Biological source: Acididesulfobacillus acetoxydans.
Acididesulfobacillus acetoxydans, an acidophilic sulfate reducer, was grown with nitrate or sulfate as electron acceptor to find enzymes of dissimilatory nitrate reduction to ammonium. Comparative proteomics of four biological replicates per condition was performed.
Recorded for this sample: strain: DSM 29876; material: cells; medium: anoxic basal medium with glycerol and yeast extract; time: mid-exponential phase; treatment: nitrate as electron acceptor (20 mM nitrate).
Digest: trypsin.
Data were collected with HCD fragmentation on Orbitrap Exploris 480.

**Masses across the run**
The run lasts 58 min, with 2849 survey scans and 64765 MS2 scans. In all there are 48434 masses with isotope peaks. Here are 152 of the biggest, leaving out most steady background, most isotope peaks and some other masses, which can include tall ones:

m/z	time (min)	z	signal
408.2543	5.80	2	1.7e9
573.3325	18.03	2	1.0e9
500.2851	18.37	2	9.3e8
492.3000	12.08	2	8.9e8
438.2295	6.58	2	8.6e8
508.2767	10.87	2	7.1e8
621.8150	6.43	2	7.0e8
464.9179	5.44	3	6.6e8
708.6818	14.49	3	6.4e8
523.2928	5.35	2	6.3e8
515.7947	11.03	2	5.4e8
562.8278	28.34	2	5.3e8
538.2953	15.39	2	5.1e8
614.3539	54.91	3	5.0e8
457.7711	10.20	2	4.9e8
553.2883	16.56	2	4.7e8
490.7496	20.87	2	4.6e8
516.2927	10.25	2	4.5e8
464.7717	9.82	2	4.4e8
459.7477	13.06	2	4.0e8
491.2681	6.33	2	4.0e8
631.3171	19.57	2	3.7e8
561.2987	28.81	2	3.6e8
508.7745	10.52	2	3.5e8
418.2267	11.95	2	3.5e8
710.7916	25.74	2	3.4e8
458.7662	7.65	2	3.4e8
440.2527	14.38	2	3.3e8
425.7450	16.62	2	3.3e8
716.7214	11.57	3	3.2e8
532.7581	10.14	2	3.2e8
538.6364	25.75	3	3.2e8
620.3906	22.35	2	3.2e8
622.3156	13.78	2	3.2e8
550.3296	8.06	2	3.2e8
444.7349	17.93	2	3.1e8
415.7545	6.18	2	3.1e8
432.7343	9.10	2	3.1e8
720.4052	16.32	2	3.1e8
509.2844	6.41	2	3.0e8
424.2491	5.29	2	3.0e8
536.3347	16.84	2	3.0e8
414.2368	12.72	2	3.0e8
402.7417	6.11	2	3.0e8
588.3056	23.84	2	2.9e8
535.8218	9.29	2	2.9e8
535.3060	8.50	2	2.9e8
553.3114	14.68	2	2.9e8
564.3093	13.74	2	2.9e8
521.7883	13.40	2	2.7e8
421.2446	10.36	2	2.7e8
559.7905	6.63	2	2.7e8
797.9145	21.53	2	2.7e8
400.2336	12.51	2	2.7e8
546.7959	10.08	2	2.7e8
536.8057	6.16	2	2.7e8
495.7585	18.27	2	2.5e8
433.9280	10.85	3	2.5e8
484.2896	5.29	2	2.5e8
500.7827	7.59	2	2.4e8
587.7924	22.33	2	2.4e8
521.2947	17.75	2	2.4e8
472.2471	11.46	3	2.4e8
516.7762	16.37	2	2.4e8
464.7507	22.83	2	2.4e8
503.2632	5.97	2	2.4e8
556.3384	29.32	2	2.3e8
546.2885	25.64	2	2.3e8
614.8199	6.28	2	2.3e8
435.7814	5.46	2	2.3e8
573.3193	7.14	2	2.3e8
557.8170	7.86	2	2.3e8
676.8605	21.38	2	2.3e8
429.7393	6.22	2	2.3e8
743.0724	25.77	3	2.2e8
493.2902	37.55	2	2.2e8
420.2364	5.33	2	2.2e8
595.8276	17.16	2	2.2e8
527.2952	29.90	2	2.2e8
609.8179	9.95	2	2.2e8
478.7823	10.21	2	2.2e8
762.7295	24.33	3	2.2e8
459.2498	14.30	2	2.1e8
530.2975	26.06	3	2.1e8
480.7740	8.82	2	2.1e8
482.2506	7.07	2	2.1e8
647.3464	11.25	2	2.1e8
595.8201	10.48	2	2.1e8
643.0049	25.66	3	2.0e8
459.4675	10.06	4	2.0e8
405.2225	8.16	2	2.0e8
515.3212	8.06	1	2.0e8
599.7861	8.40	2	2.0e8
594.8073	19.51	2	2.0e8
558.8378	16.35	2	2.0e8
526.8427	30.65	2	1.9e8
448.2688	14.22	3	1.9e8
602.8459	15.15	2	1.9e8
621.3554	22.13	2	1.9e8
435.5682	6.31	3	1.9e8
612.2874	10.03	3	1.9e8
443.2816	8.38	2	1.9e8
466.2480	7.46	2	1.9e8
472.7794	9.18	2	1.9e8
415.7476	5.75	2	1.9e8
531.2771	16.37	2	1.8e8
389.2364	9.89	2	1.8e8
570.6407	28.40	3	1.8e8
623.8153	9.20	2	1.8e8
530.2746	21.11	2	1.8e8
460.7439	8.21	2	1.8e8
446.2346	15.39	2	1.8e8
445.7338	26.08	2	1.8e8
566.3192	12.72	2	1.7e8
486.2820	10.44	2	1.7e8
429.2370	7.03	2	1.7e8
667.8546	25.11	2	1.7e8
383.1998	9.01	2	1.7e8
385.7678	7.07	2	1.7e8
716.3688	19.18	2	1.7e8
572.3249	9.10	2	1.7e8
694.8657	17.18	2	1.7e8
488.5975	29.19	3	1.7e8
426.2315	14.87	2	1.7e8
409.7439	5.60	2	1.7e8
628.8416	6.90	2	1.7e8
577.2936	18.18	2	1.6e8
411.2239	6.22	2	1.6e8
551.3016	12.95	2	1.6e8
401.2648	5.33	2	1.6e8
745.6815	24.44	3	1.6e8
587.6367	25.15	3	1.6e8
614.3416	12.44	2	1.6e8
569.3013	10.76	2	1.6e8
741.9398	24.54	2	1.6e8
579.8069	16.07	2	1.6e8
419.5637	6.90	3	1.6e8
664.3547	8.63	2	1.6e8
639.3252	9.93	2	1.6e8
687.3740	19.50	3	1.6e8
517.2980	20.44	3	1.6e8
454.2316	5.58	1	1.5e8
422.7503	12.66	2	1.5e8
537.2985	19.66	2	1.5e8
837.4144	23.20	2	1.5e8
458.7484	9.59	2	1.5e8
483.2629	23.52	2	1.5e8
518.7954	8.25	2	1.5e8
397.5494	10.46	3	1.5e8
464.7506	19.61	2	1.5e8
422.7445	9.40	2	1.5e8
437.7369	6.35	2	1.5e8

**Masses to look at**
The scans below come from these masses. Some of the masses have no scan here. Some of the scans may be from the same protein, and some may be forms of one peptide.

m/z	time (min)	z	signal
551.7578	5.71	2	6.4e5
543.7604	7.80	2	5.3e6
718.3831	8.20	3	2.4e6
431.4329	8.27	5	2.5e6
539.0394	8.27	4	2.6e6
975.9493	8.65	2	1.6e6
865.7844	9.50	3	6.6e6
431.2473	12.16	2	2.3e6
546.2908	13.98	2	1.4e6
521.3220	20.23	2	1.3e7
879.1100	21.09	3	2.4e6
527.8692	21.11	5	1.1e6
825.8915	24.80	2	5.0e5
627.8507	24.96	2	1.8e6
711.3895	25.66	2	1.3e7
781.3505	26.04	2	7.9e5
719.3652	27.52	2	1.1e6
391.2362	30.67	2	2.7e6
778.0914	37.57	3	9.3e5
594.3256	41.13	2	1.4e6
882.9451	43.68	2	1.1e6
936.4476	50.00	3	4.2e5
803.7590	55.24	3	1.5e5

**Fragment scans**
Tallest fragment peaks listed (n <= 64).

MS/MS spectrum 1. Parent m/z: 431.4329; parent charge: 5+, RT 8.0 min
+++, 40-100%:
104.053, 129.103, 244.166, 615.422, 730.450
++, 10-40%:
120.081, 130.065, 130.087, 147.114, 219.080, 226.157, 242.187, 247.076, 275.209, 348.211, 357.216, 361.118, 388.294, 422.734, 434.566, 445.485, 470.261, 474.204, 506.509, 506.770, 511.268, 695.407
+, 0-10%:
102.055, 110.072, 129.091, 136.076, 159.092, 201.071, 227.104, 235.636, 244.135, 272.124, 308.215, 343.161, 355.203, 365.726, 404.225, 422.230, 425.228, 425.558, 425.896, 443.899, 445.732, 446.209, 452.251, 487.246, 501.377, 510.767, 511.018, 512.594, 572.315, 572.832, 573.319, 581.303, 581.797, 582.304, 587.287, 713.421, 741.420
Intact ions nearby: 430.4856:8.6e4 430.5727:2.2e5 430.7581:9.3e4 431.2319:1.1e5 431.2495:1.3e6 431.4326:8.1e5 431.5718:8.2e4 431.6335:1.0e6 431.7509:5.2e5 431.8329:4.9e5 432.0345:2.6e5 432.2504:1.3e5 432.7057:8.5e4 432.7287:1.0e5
Leading candidate: LKDEKGKDQTWEPKPEPK - 90%
Protein: CRISPR-associated protein Csh2 (DEACI_0126, A0A8S0XCT7)
Matched peaks: 147.114 [y1] | 244.166 [y2] | 470.261 [y4] | 235.636 [y4++] | 695.407 [y6] | 348.211 [y6++] | 242.187 [b2] | 357.216 [b3] | 572.315 [b10++] | 443.899 [b11+++] | 129.103 [y1-H2O] | 130.087 [y1-NH3] | 226.157 [y2-H2O] | 355.203 [y3-H2O] | 452.251 [y4-H2O] | 404.225 [y7-NH3++] | 102.055 [imm. E] | 159.092 [imm. W]

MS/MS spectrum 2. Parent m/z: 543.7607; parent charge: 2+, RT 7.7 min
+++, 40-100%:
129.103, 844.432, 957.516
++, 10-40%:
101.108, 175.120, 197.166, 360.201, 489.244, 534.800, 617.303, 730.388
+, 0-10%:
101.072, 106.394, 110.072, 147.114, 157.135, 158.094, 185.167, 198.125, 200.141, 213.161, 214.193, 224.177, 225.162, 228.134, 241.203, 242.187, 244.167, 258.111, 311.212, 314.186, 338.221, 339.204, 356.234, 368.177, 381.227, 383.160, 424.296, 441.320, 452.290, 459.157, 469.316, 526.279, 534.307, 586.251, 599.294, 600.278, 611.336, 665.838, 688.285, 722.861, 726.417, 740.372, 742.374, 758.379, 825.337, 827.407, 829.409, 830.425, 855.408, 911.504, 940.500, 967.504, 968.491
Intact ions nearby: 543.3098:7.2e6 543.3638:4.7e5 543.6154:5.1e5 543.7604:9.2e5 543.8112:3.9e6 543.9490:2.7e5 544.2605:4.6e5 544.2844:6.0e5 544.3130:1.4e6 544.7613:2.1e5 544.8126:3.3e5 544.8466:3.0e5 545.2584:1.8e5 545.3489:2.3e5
Leading candidate: QESMMVHPK - 90%
Protein: Aldehyde oxidase and xanthine dehydrogenase, a/b hammerhead domain protein (DEACI_0286, A0A8S0WR06)
Matched peaks: 147.114 [y1] | 244.167 [y2] | 381.227 [y3] | 611.336 [y5] | 742.374 [y6] | 829.409 [y7] | 258.111 [b2] | 129.103 [y1-H2O] | 459.157 [b4-NH3] | 688.285 [b6-H2O] | 825.337 [b7-H2O] | 101.072 [a1] | 101.108 [imm. K] | 110.072 [imm. H]
Another precursor seems to contribute: KLNLQEGQR, charge 2, m/z 543.31; its peaks: 175.120 [y1] | 242.187 [b2] | 360.201 [y3] | 469.316 [b4] | 489.244 [y4] | 617.303 [y5] | 726.417 [b6] | 730.388 [y6] | 844.432 [y7] | 911.504 [b8] | 957.516 [y8]

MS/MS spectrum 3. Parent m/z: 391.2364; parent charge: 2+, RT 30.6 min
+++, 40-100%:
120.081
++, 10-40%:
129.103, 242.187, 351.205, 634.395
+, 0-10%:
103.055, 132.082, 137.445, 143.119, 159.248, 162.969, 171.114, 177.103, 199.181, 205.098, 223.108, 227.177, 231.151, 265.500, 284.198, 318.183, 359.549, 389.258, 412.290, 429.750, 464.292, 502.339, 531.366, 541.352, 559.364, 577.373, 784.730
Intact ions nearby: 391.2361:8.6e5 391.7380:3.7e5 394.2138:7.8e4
Leading candidate: FGLIKFG - 98%
Protein: Phosphatidylserine decarboxylase proenzyme (psd, A0A8S0XWQ0)
Matched peaks: 223.108 [y2] | 351.205 [y3] | 464.292 [y4] | 577.373 [y5] | 634.395 [y6] | 205.098 [b2] | 318.183 [b3] | 559.364 [b5] | 541.352 [b5-H2O] | 177.103 [a2] | 531.366 [a5] | 143.119 [internal GL-CO] | 171.114 [internal GL] | 199.181 [internal LI-CO] | 227.177 [internal LI] | 242.187 [internal IK] | 284.198 [internal GLI] | 389.258 [internal IKF] | 502.339 [internal LIKF] | 120.081 [imm. F]

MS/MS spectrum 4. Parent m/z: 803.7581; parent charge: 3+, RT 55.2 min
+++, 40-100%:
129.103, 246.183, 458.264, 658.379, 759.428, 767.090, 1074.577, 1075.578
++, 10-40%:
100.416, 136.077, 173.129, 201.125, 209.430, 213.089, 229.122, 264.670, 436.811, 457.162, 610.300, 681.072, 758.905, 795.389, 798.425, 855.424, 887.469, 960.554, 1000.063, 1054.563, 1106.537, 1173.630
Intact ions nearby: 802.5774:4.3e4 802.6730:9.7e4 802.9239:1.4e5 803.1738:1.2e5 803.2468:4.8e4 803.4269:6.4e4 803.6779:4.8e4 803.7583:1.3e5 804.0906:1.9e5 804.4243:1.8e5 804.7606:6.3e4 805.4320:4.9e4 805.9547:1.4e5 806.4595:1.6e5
Leading candidate: GGSSGELATIYSIVDSLTSLPDVK - 90%
Protein: Sporulation and spore germination (DEACI_1291, A0A8S0Y0U3)
Matched peaks: 246.183 [y2] | 458.264 [y4] | 658.379 [y6] | 759.428 [y7] | 1074.577 [y10] | 1173.630 [y11] | 129.103 [y1-H2O] | 855.424 [b10-H2O] | 173.129 [internal SI-CO] | 201.125 [internal SI] | 213.089 [internal PD] | 136.077 [imm. Y] | 1075.578 [y10 iso1]

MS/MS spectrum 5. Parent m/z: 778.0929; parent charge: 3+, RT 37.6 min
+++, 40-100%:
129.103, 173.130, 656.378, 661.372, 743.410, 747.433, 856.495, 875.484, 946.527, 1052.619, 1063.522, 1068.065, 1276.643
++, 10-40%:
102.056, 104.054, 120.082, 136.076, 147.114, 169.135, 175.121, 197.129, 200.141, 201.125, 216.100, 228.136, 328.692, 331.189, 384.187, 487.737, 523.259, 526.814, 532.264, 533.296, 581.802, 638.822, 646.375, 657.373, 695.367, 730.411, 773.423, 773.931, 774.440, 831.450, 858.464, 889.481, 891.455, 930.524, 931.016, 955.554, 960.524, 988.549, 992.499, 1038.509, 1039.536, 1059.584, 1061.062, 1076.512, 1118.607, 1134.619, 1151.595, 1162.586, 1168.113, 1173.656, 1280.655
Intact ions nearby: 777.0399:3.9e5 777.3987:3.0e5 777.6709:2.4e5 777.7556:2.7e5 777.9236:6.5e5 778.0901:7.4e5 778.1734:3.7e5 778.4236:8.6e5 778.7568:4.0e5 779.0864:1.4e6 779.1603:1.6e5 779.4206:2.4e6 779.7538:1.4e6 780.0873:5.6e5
Leading candidate: LIKFEYDELEPVLSPAEALR - 90%
Protein: Aldehyde oxidase and xanthine dehydrogenase, a/b hammerhead domain protein (DEACI_0286, A0A8S0WR06)
Matched peaks: 175.121 [y1] | 656.378 [y6] | 328.692 [y6++] | 743.410 [y7] | 856.495 [y8] | 955.554 [y9] | 1052.619 [y10] | 526.814 [y10++] | 1038.509 [b8] | 1151.595 [b9] | 1280.655 [b10] | 169.135 [b3-H2O++] | 891.455 [b7-H2O] | 102.056 [imm. E] | 120.082 [imm. F] | 136.076 [imm. Y]
Another precursor seems to contribute: SLGGSDRFATAVNIAQTLGSLEK, charge 3, m/z 779.09; its peaks: 147.114 [y1] | 201.125 [b2] | 533.296 [y5] | 747.433 [y7] | 875.484 [y8] | 946.527 [y9] | 1063.522 [b11] | 1162.586 [b12] | 1173.656 [y11] | 1276.643 [b13]

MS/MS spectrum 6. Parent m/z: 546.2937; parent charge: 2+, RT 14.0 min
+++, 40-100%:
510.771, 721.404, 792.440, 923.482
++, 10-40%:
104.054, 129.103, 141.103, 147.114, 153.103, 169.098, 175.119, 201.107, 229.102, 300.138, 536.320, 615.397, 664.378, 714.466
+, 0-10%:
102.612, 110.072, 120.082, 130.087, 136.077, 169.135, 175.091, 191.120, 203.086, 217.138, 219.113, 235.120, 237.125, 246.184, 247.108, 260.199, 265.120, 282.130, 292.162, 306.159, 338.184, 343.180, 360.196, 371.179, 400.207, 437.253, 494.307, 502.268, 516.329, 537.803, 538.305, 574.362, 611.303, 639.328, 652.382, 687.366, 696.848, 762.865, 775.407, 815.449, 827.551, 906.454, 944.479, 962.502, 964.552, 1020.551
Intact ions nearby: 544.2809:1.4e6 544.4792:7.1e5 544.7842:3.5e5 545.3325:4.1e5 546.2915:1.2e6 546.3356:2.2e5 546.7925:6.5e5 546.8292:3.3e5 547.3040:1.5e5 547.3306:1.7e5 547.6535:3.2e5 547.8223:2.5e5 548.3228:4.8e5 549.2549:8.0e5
Leading candidate: APMAGQVVYR - 99%
Protein: Phosphatidylserine decarboxylase proenzyme (psd, A0A8S0XWQ0)
Matched peaks: 175.119 [y1] | 338.184 [y2] | 437.253 [y3] | 536.320 [y4] | 664.378 [y5] | 721.404 [y6] | 792.440 [y7] | 923.482 [y8] | 510.771 [y9++] | 169.098 [b2] | 300.138 [b3] | 371.179 [b4] | 775.407 [y7-NH3] | 906.454 [y8-NH3] | 282.130 [b3-H2O] | 141.103 [a2] | 343.180 [a4] | 175.091 [internal MA-CO] | 201.107 [internal PM-CO] | 203.086 [internal MA] | 229.102 [internal PM] | 104.054 [imm. M] | 136.077 [imm. Y]

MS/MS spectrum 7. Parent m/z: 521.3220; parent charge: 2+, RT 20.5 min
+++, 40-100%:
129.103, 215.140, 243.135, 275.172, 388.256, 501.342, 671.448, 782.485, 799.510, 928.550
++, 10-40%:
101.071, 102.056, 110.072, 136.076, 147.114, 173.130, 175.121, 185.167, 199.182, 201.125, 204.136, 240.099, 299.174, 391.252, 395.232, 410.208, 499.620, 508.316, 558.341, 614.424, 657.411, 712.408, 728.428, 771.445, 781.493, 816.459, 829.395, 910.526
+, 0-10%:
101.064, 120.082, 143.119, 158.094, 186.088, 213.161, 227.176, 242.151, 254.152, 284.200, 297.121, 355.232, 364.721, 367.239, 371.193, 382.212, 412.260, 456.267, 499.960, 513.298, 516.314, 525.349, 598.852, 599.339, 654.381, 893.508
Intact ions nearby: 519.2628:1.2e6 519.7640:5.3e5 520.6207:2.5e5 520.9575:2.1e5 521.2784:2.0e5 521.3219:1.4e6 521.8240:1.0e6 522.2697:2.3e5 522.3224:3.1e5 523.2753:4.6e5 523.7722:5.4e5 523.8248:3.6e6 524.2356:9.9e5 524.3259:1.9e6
Leading candidate: IEQGILLAGK - 99%
Protein: Aldehyde oxidase and xanthine dehydrogenase, a/b hammerhead domain protein (DEACI_0286, A0A8S0WR06)
Matched peaks: 147.114 [y1] | 204.136 [y2] | 275.172 [y3] | 388.256 [y4] | 501.342 [y5] | 614.424 [y6] | 671.448 [y7] | 799.510 [y8] | 928.550 [y9] | 243.135 [b2] | 371.193 [b3] | 654.381 [b6] | 129.103 [y1-H2O] | 782.485 [y8-NH3] | 456.267 [y9-NH3++] | 410.208 [b4-H2O] | 215.140 [a2] | 158.094 [internal QG-CO] | 186.088 [internal QG] | 199.182 [internal IL-CO] | 227.176 [internal IL] | 242.151 [internal LAG] | 284.200 [internal GIL] | 299.174 [internal QGI] | 355.232 [internal LLAG] | 412.260 [internal QGIL] | 101.071 [imm. Q] | 102.056 [imm. E]

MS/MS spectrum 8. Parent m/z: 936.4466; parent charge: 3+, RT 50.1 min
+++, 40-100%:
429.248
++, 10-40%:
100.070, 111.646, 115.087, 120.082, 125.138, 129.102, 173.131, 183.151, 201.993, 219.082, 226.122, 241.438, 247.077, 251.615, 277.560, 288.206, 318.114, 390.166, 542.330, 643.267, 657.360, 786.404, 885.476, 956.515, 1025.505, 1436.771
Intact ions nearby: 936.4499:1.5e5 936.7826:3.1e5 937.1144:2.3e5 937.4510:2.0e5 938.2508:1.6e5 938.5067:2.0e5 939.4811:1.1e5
Leading candidate: DMALTEPLPEYWEEFAVEDLPQGK - 90%
Protein: CRISPR-associated protein Csh2 (DEACI_0126, A0A8S0XCT7)
Matched peaks: 429.248 [y4] | 542.330 [y5] | 657.360 [y6] | 786.404 [y7] | 885.476 [y8] | 956.515 [y9] | 1025.505 [y17++] | 247.077 [b2] | 318.114 [b3] | 129.102 [y1-H2O] | 643.267 [b6-H2O] | 219.082 [a2] | 226.122 [internal PQ] | 390.166 [internal PEY] | 120.082 [imm. F]

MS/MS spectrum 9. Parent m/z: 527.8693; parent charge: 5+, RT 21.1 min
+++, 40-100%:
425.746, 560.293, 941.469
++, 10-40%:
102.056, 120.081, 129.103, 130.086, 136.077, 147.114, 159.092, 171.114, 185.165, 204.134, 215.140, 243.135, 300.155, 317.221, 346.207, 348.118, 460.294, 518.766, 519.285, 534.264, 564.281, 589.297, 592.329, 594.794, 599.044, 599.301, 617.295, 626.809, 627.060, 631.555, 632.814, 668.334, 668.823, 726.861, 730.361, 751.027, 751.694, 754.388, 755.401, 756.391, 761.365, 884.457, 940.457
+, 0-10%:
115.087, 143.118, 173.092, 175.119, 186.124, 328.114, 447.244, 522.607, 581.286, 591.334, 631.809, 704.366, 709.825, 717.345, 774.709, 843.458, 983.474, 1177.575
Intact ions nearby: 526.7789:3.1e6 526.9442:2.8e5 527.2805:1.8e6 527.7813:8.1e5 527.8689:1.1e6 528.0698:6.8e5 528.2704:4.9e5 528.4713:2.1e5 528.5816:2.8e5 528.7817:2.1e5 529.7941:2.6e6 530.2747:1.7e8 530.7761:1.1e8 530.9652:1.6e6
Leading candidate: LEAATGKGEKEWASPDDYRVDLGK - 99%
Protein: CRISPR-associated protein Csh2 (DEACI_0126, A0A8S0XCT7)
Matched peaks: 147.114 [y1] | 204.134 [y2] | 317.221 [y3] | 425.746 [y7++] | 1177.575 [y10] | 589.297 [y10++] | 632.814 [y11++] | 668.334 [y12++] | 761.365 [y13++] | 717.345 [y19+++] | 751.027 [y20+++] | 774.709 [y21+++] | 243.135 [b2] | 129.103 [y1-H2O] | 130.086 [y1-NH3] | 186.124 [y2-H2O] | 215.140 [a2] | 328.114 [internal PDD] | 534.264 [internal DYRV] | 102.056 [imm. E] | 136.077 [imm. Y] | 159.092 [imm. W]

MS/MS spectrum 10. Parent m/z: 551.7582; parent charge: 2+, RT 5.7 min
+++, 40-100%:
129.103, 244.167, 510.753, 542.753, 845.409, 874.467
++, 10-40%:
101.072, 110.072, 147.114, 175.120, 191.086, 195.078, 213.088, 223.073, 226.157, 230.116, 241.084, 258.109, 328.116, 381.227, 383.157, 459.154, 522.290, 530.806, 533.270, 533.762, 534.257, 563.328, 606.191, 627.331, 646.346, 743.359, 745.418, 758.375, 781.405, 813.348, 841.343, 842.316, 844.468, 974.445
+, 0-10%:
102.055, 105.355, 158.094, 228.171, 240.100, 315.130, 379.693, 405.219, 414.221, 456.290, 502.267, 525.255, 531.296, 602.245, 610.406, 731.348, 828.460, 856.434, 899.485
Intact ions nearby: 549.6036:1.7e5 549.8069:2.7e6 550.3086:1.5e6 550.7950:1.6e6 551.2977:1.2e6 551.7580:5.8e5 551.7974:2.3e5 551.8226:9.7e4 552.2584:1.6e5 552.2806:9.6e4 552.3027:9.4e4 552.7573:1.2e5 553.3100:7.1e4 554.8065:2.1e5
Relative to scan 2, this peptide measures about 15.99 Da heavier. The peaks in common include scan 2's b2, y1, y2 and y3. Shifted by that mass: scan 2's y5 to 627.331, y6 to 758.375, y7 to 845.409.
Leading candidate: QESMM[Oxidation]VHPK - 99%
Protein: Aldehyde oxidase and xanthine dehydrogenase, a/b hammerhead domain protein (DEACI_0286, A0A8S0WR06)
Matched peaks: 147.114 [y1] | 244.167 [y2] | 381.227 [y3] | 627.331 [y5] | 758.375 [y6] | 379.693 [y6++] | 845.409 [y7] | 974.445 [y8] | 258.109 [b2] | 129.103 [y1-H2O] | 226.157 [y2-H2O] | 781.405 [y7-CH4SO] | 240.100 [b2-H2O] | 241.084 [b2-NH3] | 328.116 [b3-NH3] | 459.154 [b4-NH3] | 606.191 [b5-NH3] | 841.343 [b7-H2O] | 842.316 [b7-NH3] | 101.072 [a1] | 230.116 [a2] | 542.753 [precursor-H2O++] | 102.055 [imm. E] | 110.072 [imm. H]

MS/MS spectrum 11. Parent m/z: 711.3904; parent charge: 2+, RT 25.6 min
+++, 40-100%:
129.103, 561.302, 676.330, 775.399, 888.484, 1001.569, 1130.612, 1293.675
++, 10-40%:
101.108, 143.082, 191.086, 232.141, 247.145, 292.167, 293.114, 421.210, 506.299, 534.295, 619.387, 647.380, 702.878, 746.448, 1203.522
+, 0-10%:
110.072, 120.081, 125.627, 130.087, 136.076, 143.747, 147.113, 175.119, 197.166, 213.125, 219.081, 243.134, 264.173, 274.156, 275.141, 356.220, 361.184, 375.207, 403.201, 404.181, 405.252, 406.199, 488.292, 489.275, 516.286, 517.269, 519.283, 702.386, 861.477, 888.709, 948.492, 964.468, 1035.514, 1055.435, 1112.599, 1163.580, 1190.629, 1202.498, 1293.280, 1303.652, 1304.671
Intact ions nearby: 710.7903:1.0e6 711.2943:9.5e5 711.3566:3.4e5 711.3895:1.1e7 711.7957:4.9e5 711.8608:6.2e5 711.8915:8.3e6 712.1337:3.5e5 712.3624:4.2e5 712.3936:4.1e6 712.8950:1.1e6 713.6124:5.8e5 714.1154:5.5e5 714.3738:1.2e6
Leading candidate: KYEILVDSIEGR - 99%
Protein: CRISPR-associated protein Csh2 (DEACI_0126, A0A8S0XCT7)
Matched peaks: 175.119 [y1] | 232.141 [y2] | 361.184 [y3] | 561.302 [y5] | 676.330 [y6] | 775.399 [y7] | 888.484 [y8] | 1001.569 [y9] | 1130.612 [y10] | 1293.675 [y11] | 292.167 [b2] | 421.210 [b3] | 534.295 [b4] | 647.380 [b5] | 746.448 [b6] | 861.477 [b7] | 1190.629 [b10] | 1112.599 [y10-H2O] | 274.156 [b2-H2O] | 275.141 [b2-NH3] | 403.201 [b3-H2O] | 404.181 [b3-NH3] | 516.286 [b4-H2O] | 517.269 [b4-NH3] | 101.108 [a1] | 264.173 [a2] | 506.299 [a4] | 619.387 [a5] | 702.386 [precursor-H2O++] | 702.878 [precursor-NH3++] | 243.134 [internal EI] | 293.114 [internal YE] | 356.220 [internal EIL] | 406.199 [internal YEI] | 519.283 [internal YEIL] | 136.076 [imm. Y]

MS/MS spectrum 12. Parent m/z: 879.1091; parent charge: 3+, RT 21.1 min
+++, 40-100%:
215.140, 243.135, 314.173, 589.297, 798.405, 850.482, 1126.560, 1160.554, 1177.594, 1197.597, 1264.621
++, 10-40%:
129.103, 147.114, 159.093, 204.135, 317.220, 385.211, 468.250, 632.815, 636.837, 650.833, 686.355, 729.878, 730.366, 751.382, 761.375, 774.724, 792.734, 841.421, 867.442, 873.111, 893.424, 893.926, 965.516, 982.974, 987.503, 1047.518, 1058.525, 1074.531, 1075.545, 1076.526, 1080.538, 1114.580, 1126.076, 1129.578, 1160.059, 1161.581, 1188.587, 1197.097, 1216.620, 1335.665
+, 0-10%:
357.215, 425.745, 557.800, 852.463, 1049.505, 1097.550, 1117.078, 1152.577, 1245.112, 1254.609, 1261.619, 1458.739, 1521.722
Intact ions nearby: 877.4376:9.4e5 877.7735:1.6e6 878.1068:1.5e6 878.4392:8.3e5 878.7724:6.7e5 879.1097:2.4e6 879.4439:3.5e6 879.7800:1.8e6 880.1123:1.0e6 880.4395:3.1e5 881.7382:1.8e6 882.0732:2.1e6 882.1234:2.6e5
The same neutral mass as scan 9, at another charge and at about the same time. Recurring here: that scan's y2, y3, y7++, y10, y10++, y11++, y13++ and y21+++.
Leading candidate: LEAATGKGEKEWASPDDYRVDLGK - 99%
Protein: CRISPR-associated protein Csh2 (DEACI_0126, A0A8S0XCT7)
Matched peaks: 147.114 [y1] | 204.135 [y2] | 317.220 [y3] | 850.482 [y7] | 425.745 [y7++] | 965.516 [y8] | 1080.538 [y9] | 1177.594 [y10] | 589.297 [y10++] | 1264.621 [y11] | 632.815 [y11++] | 1335.665 [y12] | 1521.722 [y13] | 761.375 [y13++] | 982.974 [y17++] | 1075.545 [y19++] | 1161.581 [y21++] | 774.724 [y21+++] | 1197.097 [y22++] | 798.405 [y22+++] | 1261.619 [y23++] | 243.135 [b2] | 314.173 [b3] | 385.211 [b4] | 1114.580 [b11] | 557.800 [b11++] | 650.833 [b12++] | 686.355 [b13++] | 1458.739 [b14] | 729.878 [b14++] | 893.424 [b17++] | 1160.059 [b21++] | 1245.112 [b23++] | 129.103 [y1-H2O] | 1160.554 [y10-NH3] | 1152.577 [y21-H2O++] | 1188.587 [y22-NH3++] | 468.250 [b5-H2O] | 1097.550 [b11-NH3] | 215.140 [a2] | 357.215 [a4] | 873.111 [precursor-H2O+++] | 159.093 [imm. W] | 893.926 [b17++ iso1] | 1197.597 [y22++ iso1]

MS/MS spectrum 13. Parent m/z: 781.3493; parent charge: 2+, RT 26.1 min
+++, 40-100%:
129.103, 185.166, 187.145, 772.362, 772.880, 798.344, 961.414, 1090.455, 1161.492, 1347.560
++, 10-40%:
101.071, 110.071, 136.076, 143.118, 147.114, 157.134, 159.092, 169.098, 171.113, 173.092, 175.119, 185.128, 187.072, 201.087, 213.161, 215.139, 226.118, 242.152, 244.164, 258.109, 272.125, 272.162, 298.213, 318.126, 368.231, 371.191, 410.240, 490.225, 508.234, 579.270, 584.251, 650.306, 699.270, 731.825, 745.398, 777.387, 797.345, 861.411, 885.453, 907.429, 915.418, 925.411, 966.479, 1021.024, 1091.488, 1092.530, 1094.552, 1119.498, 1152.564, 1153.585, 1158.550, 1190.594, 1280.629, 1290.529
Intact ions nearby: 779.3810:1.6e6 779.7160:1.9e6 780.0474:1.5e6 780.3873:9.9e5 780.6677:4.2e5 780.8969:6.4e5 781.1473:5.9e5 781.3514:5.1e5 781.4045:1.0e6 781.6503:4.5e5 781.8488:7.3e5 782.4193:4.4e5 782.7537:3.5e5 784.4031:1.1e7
Leading candidate: TLGEAEYVDDMYR - 99%
Protein: Aldehyde oxidase and xanthine dehydrogenase, a/b hammerhead domain protein (DEACI_0286, A0A8S0WR06)
Matched peaks: 175.119 [y1] | 584.251 [y4] | 699.270 [y5] | 798.344 [y6] | 961.414 [y7] | 1090.455 [y8] | 1161.492 [y9] | 1290.529 [y10] | 1347.560 [y11] | 215.139 [b2] | 272.162 [b3] | 187.145 [a2] | 244.164 [a3] | 258.109 [internal GEA] | 371.191 [internal LGEA] | 136.076 [imm. Y]

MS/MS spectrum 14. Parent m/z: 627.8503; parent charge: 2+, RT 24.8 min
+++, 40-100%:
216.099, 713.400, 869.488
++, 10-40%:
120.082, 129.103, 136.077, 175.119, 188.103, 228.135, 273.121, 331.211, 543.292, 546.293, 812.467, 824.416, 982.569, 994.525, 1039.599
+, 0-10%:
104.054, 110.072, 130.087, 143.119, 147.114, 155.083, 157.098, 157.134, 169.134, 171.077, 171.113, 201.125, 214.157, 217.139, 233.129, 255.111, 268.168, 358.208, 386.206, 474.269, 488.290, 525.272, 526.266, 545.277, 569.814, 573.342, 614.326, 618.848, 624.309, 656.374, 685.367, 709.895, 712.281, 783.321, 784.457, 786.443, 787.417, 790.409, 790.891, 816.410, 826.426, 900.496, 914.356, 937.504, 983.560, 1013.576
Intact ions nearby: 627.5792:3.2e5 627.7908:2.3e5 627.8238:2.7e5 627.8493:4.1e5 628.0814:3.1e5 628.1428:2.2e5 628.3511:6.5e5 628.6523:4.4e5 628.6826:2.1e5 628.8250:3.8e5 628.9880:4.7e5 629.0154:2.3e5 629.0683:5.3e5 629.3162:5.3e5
Leading candidate: NTGIGVGLPDVGR - 99%
Protein: Aldehyde oxidase and xanthine dehydrogenase, a/b hammerhead domain protein (DEACI_0286, A0A8S0WR06)
Matched peaks: 175.119 [y1] | 331.211 [y3] | 543.292 [y5] | 656.374 [y6] | 713.400 [y7] | 812.467 [y8] | 869.488 [y9] | 982.569 [y10] | 1039.599 [y11] | 216.099 [b2] | 273.121 [b3] | 386.206 [b4] | 526.266 [y5-NH3] | 255.111 [b3-H2O] | 525.272 [b6-NH3] | 188.103 [a2] | 358.208 [a4] | 618.848 [precursor-H2O++] | 129.103 [internal GV-CO] | 143.119 [internal GI-CO] | 157.098 [internal GV] | 171.113 [internal GI] | 228.135 [internal GIG] | 268.168 [internal GLP]

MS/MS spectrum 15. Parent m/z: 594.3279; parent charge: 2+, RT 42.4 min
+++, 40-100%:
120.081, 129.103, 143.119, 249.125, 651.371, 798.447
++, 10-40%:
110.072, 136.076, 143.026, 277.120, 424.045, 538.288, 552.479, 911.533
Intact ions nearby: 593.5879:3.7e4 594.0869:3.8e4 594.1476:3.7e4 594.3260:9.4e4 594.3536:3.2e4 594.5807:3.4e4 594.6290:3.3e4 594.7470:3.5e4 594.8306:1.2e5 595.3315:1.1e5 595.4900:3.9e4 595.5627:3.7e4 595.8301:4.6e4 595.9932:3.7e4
Leading candidate: EFLFLYDIK - 99%
Protein: CRISPR-associated protein Csh2 (DEACI_0126, A0A8S0XCT7)
Matched peaks: 538.288 [y4] | 651.371 [y5] | 798.447 [y6] | 911.533 [y7] | 277.120 [b2] | 129.103 [y1-H2O] | 249.125 [a2] | 120.081 [imm. F] | 136.076 [imm. Y]

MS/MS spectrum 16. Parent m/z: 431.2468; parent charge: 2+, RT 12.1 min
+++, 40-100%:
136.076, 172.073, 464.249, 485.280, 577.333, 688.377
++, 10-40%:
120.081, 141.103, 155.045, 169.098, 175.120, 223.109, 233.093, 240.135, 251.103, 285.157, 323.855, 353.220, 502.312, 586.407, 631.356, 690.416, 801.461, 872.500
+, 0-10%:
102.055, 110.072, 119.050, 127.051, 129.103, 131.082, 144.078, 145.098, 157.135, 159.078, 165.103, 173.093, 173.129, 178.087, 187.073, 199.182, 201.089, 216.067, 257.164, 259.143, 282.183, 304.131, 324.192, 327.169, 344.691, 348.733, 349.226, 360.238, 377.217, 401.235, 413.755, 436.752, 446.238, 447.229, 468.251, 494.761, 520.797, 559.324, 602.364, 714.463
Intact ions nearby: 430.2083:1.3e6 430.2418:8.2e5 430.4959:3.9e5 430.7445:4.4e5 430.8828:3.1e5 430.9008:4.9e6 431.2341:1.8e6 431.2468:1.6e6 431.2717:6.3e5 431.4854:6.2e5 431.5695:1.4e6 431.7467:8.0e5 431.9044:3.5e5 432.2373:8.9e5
Leading candidate: GNLLSTTR - 99%
Protein: Aldehyde oxidase and xanthine dehydrogenase, a/b hammerhead domain protein (DEACI_0286, A0A8S0WR06)
Matched peaks: 175.120 [y1] | 377.217 [y3] | 464.249 [y4] | 577.333 [y5] | 690.416 [y6] | 172.073 [b2] | 285.157 [b3] | 259.143 [y2-NH3] | 446.238 [y4-H2O] | 559.324 [y5-H2O] | 155.045 [b2-NH3] | 468.251 [b5-NH3] | 144.078 [a2] | 257.164 [a3]
Another precursor seems to contribute: YSAPALGEAAGKR, charge 3, m/z 430.90; its peaks: 251.103 [b2] | 360.238 [y3] | 502.312 [y5] | 631.356 [y6] | 688.377 [y7] | 801.461 [y8] | 872.500 [y9]

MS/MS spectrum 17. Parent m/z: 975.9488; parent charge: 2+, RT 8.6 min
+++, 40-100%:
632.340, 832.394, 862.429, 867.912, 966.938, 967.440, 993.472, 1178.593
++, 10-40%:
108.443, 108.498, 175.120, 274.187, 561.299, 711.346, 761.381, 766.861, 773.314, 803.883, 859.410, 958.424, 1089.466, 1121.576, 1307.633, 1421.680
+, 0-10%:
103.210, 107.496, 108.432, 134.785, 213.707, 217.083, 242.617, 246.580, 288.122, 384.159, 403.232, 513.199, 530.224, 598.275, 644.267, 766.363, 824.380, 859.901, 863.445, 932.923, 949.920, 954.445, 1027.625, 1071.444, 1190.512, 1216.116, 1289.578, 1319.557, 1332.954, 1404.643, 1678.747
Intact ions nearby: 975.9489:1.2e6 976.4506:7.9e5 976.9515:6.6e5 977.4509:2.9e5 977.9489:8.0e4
Leading candidate: SEAGGQNEGKMTEAGTEVR - 99%
Protein: Aldehyde oxidase and xanthine dehydrogenase, a/b hammerhead domain protein (DEACI_0286, A0A8S0WR06)
Matched peaks: 175.120 [y1] | 274.187 [y2] | 403.232 [y3] | 561.299 [y5] | 632.340 [y6] | 761.381 [y7] | 862.429 [y8] | 993.472 [y9] | 1121.576 [y10] | 1178.593 [y11] | 1307.633 [y12] | 1421.680 [y13] | 711.346 [y13++] | 803.883 [y15++] | 832.394 [y16++] | 867.912 [y17++] | 217.083 [b2] | 288.122 [b3] | 530.224 [b6] | 644.267 [b7] | 773.314 [b8] | 958.424 [b10] | 1089.466 [b11] | 1190.512 [b12] | 1319.557 [b13] | 1404.643 [y13-NH3] | 766.363 [y14-H2O++] | 766.861 [y14-NH3++] | 859.410 [y17-NH3++] | 384.159 [b5-H2O] | 513.199 [b6-NH3] | 1071.444 [b11-H2O] | 966.938 [precursor-H2O++] | 967.440 [precursor-NH3++]

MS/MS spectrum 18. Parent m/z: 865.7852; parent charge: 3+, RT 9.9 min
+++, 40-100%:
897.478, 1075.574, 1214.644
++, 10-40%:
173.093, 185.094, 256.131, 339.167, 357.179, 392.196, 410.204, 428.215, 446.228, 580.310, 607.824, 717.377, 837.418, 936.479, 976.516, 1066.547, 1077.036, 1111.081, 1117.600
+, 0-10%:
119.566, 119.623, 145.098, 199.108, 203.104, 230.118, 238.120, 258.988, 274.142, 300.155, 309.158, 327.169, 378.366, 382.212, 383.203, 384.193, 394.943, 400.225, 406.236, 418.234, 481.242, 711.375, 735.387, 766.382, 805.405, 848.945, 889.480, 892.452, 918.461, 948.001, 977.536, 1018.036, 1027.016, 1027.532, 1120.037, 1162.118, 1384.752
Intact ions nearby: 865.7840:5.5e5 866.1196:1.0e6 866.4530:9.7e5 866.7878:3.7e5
Leading candidate: TATTAPTGTPPSQAVPPKSPSSQSATK - 99%
Protein: Sporulation and spore germination (DEACI_1291, A0A8S0Y0U3)
Matched peaks: 406.236 [y4] | 805.405 [y8] | 892.452 [y9] | 1117.600 [y11] | 1214.644 [y12] | 607.824 [y12++] | 1384.752 [y14] | 848.945 [y17++] | 897.478 [y18++] | 948.001 [y19++] | 976.516 [y20++] | 1075.574 [y22++] | 1111.081 [y23++] | 173.093 [b2] | 274.142 [b3] | 446.228 [b5] | 1018.036 [y21-H2O++] | 1066.547 [y22-H2O++] | 256.131 [b3-H2O] | 357.179 [b4-H2O] | 428.215 [b5-H2O] | 145.098 [a2] | 418.234 [a5] | 185.094 [internal PS] | 199.108 [internal PT] | 203.104 [internal TT] | 327.169 [internal APTG] | 384.193 [internal PSQA] | 400.225 [internal KSPS] | 410.204 [internal PPSQ] | 481.242 [internal PPSQA] | 580.310 [internal PPSQAV]

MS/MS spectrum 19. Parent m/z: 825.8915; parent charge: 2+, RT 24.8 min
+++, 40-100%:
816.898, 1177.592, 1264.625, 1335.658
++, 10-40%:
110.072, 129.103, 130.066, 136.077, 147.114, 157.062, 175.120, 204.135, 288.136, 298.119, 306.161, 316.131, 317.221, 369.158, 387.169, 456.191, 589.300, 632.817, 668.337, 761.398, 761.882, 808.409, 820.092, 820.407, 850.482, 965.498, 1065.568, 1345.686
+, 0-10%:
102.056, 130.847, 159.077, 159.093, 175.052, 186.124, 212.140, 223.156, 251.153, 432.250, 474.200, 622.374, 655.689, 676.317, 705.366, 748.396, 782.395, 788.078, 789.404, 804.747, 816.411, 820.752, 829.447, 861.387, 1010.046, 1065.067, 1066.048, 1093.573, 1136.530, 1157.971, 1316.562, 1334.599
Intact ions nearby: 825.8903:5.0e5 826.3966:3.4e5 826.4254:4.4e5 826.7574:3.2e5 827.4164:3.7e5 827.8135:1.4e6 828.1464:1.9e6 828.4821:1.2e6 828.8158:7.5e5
Compared with scan 12, the neutral mass is about 984.54 Da lighter. Shared peaks include scan 12's y2, y3, y7, y10, y10++, y11, y11++ and y12. Shifted by that mass: scan 12's b14 to 474.200 (b4 here).
Leading candidate: EWASPDDYRVDLGK - 90%
Protein: CRISPR-associated protein Csh2 (DEACI_0126, A0A8S0XCT7)
Matched peaks: 147.114 [y1] | 204.135 [y2] | 317.221 [y3] | 432.250 [y4] | 850.482 [y7] | 1177.592 [y10] | 589.300 [y10++] | 1264.625 [y11] | 632.817 [y11++] | 1335.658 [y12] | 668.337 [y12++] | 316.131 [b2] | 387.169 [b3] | 474.200 [b4] | 129.103 [y1-H2O] | 186.124 [y2-H2O] | 298.119 [b2-H2O] | 369.158 [b3-H2O] | 456.191 [b4-H2O] | 1316.562 [b11-H2O] | 102.056 [a1] | 288.136 [a2] | 816.898 [precursor-H2O++] | 159.077 [internal AS] | 136.077 [imm. Y] | 159.093 [imm. W]

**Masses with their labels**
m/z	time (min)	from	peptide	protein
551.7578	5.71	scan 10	QESMM[Oxidation]VHPK	Aldehyde oxidase and xanthine dehydrogenase, a/b hammerhead domain protein (A0A8S0WR06)
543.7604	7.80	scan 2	QESMMVHPK	Aldehyde oxidase and xanthine dehydrogenase, a/b hammerhead domain protein (A0A8S0WR06)
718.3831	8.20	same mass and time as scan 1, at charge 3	LKDEKGKDQTWEPKPEPK	CRISPR-associated protein Csh2 (A0A8S0XCT7)
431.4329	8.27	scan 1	LKDEKGKDQTWEPKPEPK	CRISPR-associated protein Csh2 (A0A8S0XCT7)
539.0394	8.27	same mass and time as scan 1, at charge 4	LKDEKGKDQTWEPKPEPK	CRISPR-associated protein Csh2 (A0A8S0XCT7)
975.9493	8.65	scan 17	SEAGGQNEGKMTEAGTEVR	Aldehyde oxidase and xanthine dehydrogenase, a/b hammerhead domain protein (A0A8S0WR06)
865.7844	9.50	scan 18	TATTAPTGTPPSQAVPPKSPSSQSATK	Sporulation and spore germination (A0A8S0Y0U3)
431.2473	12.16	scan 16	GNLLSTTR	Aldehyde oxidase and xanthine dehydrogenase, a/b hammerhead domain protein (A0A8S0WR06)
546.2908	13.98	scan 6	APMAGQVVYR	psd
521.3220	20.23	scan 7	IEQGILLAGK	Aldehyde oxidase and xanthine dehydrogenase, a/b hammerhead domain protein (A0A8S0WR06)
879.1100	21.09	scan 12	LEAATGKGEKEWASPDDYRVDLGK	CRISPR-associated protein Csh2 (A0A8S0XCT7)
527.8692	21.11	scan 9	LEAATGKGEKEWASPDDYRVDLGK	CRISPR-associated protein Csh2 (A0A8S0XCT7)
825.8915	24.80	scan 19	EWASPDDYRVDLGK	CRISPR-associated protein Csh2 (A0A8S0XCT7)
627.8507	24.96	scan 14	NTGIGVGLPDVGR	Aldehyde oxidase and xanthine dehydrogenase, a/b hammerhead domain protein (A0A8S0WR06)
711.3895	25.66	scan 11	KYEILVDSIEGR	CRISPR-associated protein Csh2 (A0A8S0XCT7)
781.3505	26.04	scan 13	TLGEAEYVDDMYR	Aldehyde oxidase and xanthine dehydrogenase, a/b hammerhead domain protein (A0A8S0WR06)
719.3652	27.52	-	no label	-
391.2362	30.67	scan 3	FGLIKFG	psd
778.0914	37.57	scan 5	LIKFEYDELEPVLSPAEALR	Aldehyde oxidase and xanthine dehydrogenase, a/b hammerhead domain protein (A0A8S0WR06)
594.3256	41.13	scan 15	EFLFLYDIK	CRISPR-associated protein Csh2 (A0A8S0XCT7)
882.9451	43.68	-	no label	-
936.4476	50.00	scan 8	DMALTEPLPEYWEEFAVEDLPQGK	CRISPR-associated protein Csh2 (A0A8S0XCT7)
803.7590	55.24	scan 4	GGSSGELATIYSIVDSLTSLPDVK	Sporulation and spore germination (A0A8S0Y0U3)

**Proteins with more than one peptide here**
- Scans 1, 8, 9, 11, 12, 15 and 19: 6 peptides of CRISPR-associated protein Csh2 (DEACI_0126, A0A8S0XCT7). These scans cover residues 13-21, 61-72, 122-139, 260-283 and 305-328 of its 328 residues.
- Scans 2, 5, 7, 10, 13, 14, 16 and 17: 7 peptides of Aldehyde oxidase and xanthine dehydrogenase, a/b hammerhead domain protein (DEACI_0286, A0A8S0WR06). These scans cover residues 136-145, 175-187, 275-294, 304-311, 425-433, 585-597 and 853-871 of its 882 residues.
- Scans 3 and 6: 2 peptides of Phosphatidylserine decarboxylase proenzyme (psd, A0A8S0XWQ0). These scans cover residues 101-110 and 172-178 of its 211 residues.
- Scans 4 and 18: 2 peptides of Sporulation and spore germination (DEACI_1291, A0A8S0Y0U3). These scans cover residues 38-64 and 143-166 of its 199 residues.